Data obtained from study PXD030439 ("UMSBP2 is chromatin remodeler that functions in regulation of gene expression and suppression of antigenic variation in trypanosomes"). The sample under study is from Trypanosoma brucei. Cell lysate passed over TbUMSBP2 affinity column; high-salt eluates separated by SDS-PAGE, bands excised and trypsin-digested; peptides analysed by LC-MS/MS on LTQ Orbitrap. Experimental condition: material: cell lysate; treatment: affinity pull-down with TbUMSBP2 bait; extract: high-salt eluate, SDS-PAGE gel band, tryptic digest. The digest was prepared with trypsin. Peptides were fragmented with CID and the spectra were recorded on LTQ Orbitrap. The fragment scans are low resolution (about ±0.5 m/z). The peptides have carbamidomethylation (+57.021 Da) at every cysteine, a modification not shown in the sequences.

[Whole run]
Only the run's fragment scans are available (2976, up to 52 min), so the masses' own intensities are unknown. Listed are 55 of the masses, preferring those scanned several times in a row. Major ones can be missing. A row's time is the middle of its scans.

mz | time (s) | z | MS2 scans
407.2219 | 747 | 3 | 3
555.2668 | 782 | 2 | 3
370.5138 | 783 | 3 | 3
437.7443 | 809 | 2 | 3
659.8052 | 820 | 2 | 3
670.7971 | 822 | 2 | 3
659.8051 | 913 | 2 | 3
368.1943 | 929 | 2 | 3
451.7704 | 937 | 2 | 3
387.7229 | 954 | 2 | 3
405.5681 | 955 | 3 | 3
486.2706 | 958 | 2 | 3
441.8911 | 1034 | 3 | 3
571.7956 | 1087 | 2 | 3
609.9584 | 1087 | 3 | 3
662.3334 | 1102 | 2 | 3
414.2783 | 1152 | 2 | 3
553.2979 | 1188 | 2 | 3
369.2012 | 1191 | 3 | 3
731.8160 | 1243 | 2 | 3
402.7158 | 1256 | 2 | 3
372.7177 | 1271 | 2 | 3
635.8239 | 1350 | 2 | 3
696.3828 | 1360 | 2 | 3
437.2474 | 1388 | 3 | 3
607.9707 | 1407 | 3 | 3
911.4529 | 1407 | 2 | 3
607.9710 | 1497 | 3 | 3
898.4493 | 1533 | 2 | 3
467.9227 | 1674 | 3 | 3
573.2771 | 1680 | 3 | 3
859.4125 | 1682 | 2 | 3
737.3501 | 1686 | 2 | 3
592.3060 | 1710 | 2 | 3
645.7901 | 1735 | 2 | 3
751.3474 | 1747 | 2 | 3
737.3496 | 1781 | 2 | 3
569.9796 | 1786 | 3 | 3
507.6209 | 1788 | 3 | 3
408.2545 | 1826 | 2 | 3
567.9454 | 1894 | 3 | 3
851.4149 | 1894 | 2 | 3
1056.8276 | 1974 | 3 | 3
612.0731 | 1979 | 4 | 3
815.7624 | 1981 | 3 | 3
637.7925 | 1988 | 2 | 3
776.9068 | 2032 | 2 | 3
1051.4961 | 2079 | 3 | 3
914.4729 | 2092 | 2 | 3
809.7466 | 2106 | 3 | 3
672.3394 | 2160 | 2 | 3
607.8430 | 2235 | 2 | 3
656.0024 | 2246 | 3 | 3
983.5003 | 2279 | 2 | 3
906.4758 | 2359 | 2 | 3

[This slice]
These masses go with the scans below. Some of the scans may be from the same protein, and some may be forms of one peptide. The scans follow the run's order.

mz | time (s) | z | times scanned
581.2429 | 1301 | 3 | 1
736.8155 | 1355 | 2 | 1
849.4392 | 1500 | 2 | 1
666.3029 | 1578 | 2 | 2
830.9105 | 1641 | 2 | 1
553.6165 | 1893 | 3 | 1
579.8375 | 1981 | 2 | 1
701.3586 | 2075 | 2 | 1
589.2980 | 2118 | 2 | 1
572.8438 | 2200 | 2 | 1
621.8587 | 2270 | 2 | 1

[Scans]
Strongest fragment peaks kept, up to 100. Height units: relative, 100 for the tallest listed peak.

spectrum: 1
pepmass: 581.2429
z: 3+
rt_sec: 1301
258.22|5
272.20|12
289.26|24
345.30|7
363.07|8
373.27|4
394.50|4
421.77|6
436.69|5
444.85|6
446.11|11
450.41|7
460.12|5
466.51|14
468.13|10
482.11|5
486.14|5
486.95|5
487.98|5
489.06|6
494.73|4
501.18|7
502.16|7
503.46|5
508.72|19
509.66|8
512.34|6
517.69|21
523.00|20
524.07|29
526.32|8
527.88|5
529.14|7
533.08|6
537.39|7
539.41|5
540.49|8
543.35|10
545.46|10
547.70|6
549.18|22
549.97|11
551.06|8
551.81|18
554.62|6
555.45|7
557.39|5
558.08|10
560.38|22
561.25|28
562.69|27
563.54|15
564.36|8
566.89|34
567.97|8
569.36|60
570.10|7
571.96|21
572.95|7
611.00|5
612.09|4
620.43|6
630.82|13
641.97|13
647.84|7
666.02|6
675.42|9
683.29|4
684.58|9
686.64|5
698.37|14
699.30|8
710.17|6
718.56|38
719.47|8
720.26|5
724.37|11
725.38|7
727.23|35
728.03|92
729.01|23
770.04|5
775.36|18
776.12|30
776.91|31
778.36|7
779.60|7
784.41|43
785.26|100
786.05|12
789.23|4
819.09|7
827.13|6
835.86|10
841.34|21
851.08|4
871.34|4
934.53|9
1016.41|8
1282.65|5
Peptide matches: none found

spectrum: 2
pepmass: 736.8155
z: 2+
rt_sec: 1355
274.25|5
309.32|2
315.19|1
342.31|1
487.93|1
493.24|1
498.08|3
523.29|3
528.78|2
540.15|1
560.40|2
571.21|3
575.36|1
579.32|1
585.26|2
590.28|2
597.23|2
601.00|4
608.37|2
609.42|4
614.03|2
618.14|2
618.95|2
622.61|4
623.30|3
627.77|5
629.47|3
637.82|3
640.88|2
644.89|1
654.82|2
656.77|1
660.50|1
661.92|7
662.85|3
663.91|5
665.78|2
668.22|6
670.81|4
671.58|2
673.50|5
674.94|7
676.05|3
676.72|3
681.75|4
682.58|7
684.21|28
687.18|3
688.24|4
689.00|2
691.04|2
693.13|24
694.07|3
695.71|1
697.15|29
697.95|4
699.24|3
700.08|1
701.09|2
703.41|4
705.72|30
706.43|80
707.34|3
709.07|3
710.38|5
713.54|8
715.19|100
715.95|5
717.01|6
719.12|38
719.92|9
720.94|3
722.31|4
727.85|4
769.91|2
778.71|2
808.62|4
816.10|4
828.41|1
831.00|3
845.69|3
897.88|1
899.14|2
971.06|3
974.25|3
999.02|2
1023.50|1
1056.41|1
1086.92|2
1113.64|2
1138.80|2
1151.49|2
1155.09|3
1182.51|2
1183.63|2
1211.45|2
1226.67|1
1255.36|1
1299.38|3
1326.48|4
Peptide matches: not identified

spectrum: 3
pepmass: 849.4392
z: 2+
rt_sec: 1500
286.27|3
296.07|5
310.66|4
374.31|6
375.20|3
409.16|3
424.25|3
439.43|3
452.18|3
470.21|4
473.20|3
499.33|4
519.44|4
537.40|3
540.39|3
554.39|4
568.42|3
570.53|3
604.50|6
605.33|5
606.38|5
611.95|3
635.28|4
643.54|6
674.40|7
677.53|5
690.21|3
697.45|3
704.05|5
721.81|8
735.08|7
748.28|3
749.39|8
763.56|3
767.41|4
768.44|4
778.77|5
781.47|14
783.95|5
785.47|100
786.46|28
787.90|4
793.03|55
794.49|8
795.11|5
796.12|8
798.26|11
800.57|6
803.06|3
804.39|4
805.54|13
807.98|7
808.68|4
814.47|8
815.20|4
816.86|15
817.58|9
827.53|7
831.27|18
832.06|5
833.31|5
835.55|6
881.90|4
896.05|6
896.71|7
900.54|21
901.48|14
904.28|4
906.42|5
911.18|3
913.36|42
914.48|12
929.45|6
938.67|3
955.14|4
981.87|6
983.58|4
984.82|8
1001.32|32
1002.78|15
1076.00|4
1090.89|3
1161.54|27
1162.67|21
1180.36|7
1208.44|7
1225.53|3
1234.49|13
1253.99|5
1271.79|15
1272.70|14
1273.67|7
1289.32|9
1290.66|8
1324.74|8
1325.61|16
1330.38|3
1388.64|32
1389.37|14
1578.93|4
Peptide matches:
1. IPVVQCTDPTNVAQR 99%
Fragment assignments: [(374.31, "y3"), (409.16, "b4"), (473.20, "y4"), (537.40, "b5"), (697.45, "b6"), (767.41, "y7-H2O"), (781.47, "b7-NH3"), (785.47, "y7"), (786.46, "y7 isotope"), (793.03, "y14 2+"), (798.26, "b7"), (900.54, "y8"), (901.48, "y8 isotope"), (913.36, "b8"), (914.48, "b8 isotope"), (1001.32, "y9"), (1161.54, "y10"), (1162.67, "y10 isotope"), (1208.44, "b11-NH3"), (1225.53, "b11"), (1289.32, "y11"), (1324.74, "b12"), (1388.64, "y12")]

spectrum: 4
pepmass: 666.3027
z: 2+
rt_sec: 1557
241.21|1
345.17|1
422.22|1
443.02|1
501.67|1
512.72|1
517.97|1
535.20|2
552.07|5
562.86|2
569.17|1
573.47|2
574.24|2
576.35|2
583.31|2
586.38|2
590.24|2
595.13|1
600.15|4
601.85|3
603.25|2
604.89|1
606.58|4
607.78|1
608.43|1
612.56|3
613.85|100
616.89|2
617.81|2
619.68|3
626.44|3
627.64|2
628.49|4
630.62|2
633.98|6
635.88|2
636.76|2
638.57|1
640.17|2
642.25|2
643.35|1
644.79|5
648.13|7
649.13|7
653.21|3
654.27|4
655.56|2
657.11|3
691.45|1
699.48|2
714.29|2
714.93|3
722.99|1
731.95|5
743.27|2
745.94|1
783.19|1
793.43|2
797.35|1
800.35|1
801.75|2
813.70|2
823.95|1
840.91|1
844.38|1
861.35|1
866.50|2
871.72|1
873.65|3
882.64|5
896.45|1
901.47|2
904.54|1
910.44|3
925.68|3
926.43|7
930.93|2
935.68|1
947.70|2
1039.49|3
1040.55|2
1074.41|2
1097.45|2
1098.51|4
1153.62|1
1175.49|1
Peptide matches: no peptide assigned

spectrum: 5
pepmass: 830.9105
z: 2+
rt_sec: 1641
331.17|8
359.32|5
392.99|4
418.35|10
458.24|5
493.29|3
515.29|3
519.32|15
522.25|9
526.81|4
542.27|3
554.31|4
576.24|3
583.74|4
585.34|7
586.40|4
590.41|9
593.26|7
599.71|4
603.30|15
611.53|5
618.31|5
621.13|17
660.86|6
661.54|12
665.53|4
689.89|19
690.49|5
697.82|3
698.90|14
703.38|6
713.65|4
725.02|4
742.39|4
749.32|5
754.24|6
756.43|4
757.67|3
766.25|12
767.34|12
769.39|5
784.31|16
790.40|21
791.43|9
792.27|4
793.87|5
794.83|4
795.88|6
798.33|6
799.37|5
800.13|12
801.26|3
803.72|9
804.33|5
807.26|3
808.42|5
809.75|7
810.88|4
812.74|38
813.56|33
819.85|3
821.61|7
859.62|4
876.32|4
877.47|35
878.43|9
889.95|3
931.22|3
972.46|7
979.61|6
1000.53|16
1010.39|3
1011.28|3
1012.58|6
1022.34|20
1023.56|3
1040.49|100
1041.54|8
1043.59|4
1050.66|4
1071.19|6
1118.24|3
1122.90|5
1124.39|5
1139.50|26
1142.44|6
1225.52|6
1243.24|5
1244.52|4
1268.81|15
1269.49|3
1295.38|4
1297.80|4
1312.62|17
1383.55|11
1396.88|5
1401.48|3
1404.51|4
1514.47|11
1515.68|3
Peptide matches:
1. YTQEVYSEAATSALK 99%
Fragment assignments: [(331.17, "y3"), (418.35, "y4"), (519.32, "y5"), (522.25, "b4"), (590.41, "y6"), (593.26, "a5"), (603.30, "b5-H2O"), (621.13, "b5"), (661.54, "y7"), (689.89, "y13-H2O 2+"), (698.90, "y13 2+"), (756.43, "a6"), (766.25, "b6-H2O"), (784.31, "b6"), (790.40, "y8"), (791.43, "y8 isotope"), (877.47, "y9"), (878.43, "y9 isotope"), (1000.53, "b8"), (1040.49, "y10"), (1041.54, "y10 isotope"), (1139.50, "y11"), (1142.44, "b10"), (1225.52, "b11-H2O"), (1268.81, "y12"), (1312.62, "b12-H2O"), (1383.55, "b13-H2O"), (1401.48, "b13"), (1514.47, "b14")]

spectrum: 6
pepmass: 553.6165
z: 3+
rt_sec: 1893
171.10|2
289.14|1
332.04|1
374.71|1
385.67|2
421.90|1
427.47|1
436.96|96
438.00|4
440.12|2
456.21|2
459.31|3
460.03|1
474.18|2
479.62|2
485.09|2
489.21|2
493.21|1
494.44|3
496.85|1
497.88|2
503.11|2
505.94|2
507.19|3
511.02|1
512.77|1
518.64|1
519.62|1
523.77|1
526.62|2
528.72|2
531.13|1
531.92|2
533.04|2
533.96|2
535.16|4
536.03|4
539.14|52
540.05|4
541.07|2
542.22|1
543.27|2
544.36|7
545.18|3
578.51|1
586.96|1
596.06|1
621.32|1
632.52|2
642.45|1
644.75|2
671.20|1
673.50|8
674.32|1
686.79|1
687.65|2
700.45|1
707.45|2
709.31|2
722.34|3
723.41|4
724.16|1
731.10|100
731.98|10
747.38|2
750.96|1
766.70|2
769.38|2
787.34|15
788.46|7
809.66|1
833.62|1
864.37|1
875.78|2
Peptide matches:
1. VVDGWDDPRFPTVR 90%
Fragment assignments: [(436.96, "y7 2+"), (494.44, "y8 2+"), (539.14, "b5-H2O"), (540.05, "b5-H2O isotope"), (673.50, "y11 2+"), (731.10, "y12 2+"), (787.34, "b7"), (788.46, "b7 isotope")]

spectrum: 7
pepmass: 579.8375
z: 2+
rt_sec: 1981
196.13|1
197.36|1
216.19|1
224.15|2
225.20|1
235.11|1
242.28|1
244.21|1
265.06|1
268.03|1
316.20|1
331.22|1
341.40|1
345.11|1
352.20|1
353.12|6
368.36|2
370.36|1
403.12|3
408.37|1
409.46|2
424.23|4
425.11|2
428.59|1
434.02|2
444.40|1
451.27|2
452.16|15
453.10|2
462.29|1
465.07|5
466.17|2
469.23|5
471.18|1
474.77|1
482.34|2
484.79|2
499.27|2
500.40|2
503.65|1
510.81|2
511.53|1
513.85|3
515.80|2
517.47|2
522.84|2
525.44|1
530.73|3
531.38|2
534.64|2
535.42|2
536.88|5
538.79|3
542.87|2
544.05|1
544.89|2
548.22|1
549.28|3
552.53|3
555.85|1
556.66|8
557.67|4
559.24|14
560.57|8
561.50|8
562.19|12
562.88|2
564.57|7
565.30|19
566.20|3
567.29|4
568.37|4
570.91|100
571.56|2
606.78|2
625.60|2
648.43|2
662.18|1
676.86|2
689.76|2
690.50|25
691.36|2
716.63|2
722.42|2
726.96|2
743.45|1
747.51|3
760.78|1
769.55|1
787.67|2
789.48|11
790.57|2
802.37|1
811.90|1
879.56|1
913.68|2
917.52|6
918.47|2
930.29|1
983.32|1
Peptide matches:
1. QLQVLPAFSR 85%
2. none of these 15%
Fragment assignments: [(353.12, "b3-NH3"), (452.16, "b4-NH3"), (453.10, "b4-NH3 isotope"), (469.23, "b4"), (559.24, "y5-H2O"), (565.30, "b5-NH3"), (566.20, "b5-NH3 isotope"), (570.91, "p-H2O 2+"), (690.50, "y6"), (691.36, "y6 isotope"), (722.42, "a7"), (789.48, "y7"), (790.57, "y7 isotope"), (917.52, "y8"), (918.47, "y8 isotope")]

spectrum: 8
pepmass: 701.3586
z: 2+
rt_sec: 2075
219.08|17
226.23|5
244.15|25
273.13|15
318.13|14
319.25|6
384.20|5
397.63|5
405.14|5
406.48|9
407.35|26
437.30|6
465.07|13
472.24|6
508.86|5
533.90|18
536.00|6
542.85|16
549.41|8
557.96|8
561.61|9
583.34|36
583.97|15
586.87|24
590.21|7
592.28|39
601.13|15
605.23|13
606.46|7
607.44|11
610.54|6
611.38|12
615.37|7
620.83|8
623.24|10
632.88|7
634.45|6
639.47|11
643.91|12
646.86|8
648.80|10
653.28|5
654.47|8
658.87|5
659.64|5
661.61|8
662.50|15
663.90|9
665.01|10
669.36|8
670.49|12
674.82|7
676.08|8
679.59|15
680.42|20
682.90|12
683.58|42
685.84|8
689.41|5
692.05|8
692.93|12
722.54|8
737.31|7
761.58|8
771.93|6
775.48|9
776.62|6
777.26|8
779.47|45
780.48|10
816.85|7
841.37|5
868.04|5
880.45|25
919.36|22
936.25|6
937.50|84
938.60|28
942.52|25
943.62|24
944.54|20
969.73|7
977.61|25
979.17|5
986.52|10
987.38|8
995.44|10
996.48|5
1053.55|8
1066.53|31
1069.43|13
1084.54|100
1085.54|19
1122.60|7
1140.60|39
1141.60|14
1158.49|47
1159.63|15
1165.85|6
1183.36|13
Peptide matches:
1. FAVFGTGDSIYPK 99%
Fragment assignments: [(219.08, "b2"), (226.23, "y2-H2O"), (244.15, "y2"), (318.13, "b3"), (407.35, "y3"), (437.30, "a4"), (542.85, "y10 2+"), (583.34, "y11-H2O 2+"), (592.28, "y11 2+"), (605.23, "b6-H2O"), (607.44, "y5"), (623.24, "b6"), (680.42, "b7"), (779.47, "y7"), (780.48, "y7 isotope"), (880.45, "y8"), (937.50, "y9"), (938.60, "y9 isotope"), (995.44, "b10"), (996.48, "b10 isotope"), (1084.54, "y10"), (1085.54, "y10 isotope"), (1140.60, "b11-H2O"), (1141.60, "b11-H2O isotope"), (1158.49, "b11"), (1159.63, "b11 isotope")]

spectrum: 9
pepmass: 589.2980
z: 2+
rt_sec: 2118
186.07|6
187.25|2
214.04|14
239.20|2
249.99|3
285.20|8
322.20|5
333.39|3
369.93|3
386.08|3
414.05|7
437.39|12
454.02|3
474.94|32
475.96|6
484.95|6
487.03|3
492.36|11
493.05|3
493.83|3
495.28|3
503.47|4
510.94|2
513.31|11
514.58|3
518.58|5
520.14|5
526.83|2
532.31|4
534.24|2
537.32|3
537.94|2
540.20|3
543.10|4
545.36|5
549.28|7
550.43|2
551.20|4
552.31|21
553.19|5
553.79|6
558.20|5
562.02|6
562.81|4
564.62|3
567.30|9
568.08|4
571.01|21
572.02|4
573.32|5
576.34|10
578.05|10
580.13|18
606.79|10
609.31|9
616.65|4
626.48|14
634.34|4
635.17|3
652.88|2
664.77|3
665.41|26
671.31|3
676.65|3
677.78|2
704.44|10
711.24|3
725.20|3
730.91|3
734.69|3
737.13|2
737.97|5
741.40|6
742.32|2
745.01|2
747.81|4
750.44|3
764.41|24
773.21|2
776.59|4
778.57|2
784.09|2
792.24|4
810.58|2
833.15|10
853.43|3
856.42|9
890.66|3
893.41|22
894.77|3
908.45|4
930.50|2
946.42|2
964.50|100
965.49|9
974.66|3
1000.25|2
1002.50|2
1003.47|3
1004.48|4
Peptide matches:
1. NVAEVLDDFR 99%
Fragment assignments: [(186.07, "a2"), (214.04, "b2"), (285.20, "b3"), (322.20, "y2"), (437.39, "y3"), (495.28, "b5-H2O"), (513.31, "b5"), (534.24, "y4-H2O"), (552.31, "y4"), (553.19, "y4 isotope"), (580.13, "p-H2O 2+"), (609.31, "b6-NH3"), (626.48, "b6"), (665.41, "y5"), (741.40, "b7"), (742.32, "b7 isotope"), (764.41, "y6"), (856.42, "b8"), (893.41, "y7"), (964.50, "y8"), (965.49, "y8 isotope"), (1003.47, "b9")]

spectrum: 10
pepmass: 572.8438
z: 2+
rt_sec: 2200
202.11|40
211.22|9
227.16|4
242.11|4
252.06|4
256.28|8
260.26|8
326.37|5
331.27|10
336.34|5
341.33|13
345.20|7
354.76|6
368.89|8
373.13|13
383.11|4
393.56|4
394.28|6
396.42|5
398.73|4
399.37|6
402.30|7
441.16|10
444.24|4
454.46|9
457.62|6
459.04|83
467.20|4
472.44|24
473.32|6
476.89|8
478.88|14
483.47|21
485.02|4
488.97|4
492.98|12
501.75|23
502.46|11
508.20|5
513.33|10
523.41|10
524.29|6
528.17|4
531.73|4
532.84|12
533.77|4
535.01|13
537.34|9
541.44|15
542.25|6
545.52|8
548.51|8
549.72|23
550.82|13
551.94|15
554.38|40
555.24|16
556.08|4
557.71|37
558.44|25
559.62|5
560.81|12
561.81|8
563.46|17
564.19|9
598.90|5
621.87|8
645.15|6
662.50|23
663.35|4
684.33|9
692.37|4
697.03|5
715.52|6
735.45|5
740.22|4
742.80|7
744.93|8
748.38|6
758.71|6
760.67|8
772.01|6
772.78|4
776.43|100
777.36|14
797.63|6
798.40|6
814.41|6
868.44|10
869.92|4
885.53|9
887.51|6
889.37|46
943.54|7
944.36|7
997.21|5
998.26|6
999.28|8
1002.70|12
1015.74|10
Peptide matches:
1. AALINSMLALK 99%
Fragment assignments: [(256.28, "b3"), (260.26, "y2"), (331.27, "y3"), (341.33, "a4"), (483.47, "b5"), (537.34, "y10 2+"), (558.44, "y5-NH3"), (559.62, "y5-NH3 isotope"), (564.19, "p-H2O 2+"), (662.50, "y6"), (663.35, "y6 isotope"), (684.33, "b7-NH3"), (776.43, "y7"), (777.36, "y7 isotope"), (814.41, "b8"), (885.53, "b9"), (889.37, "y8"), (1002.70, "y9")]

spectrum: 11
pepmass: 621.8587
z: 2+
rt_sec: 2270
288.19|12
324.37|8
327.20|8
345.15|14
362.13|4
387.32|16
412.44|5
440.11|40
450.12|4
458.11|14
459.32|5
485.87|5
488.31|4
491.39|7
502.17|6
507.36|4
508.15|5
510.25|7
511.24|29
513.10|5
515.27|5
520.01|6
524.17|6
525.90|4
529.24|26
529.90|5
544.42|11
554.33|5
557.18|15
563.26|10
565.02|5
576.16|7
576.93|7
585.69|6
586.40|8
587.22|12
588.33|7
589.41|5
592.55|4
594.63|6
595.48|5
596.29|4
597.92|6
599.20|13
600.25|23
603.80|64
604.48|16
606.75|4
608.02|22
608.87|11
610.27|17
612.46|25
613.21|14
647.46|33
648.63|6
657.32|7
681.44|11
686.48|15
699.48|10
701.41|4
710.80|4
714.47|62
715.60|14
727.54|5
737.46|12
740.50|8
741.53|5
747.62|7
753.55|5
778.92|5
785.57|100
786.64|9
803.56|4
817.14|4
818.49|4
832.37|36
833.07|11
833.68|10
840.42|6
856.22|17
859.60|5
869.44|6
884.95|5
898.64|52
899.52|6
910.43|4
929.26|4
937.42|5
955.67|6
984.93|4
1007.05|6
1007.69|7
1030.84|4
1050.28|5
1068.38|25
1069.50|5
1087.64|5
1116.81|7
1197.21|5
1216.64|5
Peptide matches: unknown

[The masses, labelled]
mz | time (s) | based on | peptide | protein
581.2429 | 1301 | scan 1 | no label | -
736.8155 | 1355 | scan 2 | no label | -
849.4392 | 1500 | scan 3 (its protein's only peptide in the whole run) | IPVVQCTDPTNVAQR | Tb05.45E22.710 (rests on one peptide)
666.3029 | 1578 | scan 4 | no label | -
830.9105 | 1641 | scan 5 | YTQEVYSEAATSALK | Tb06.26G9.450
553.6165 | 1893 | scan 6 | VVDGWDDPRFPTVR | Tb06.26G9.450
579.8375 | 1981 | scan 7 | QLQVLPAFSR | Tb04.29M18.580
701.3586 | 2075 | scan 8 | FAVFGTGDSIYPK | Tb04.29M18.580
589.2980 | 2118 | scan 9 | NVAEVLDDFR | Tb04.29M18.580
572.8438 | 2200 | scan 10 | AALINSMLALK | Tb06.26G9.450
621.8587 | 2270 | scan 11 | no label | -

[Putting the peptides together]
- Scans 5, 6 and 10: 3 peptides of glutamate--tRNA ligase (Tb06.26G9.450, Q587C5). These scans cover residues 72-82, 302-315 and 507-521 of its 607 residues.
- Scans 7, 8 and 9: 3 peptides of NADPH--cytochrome p450 reductase, putative (Tb04.29M18.580, Q583J8). These scans cover residues 95-107, 364-373 and 519-528 of its 610 residues.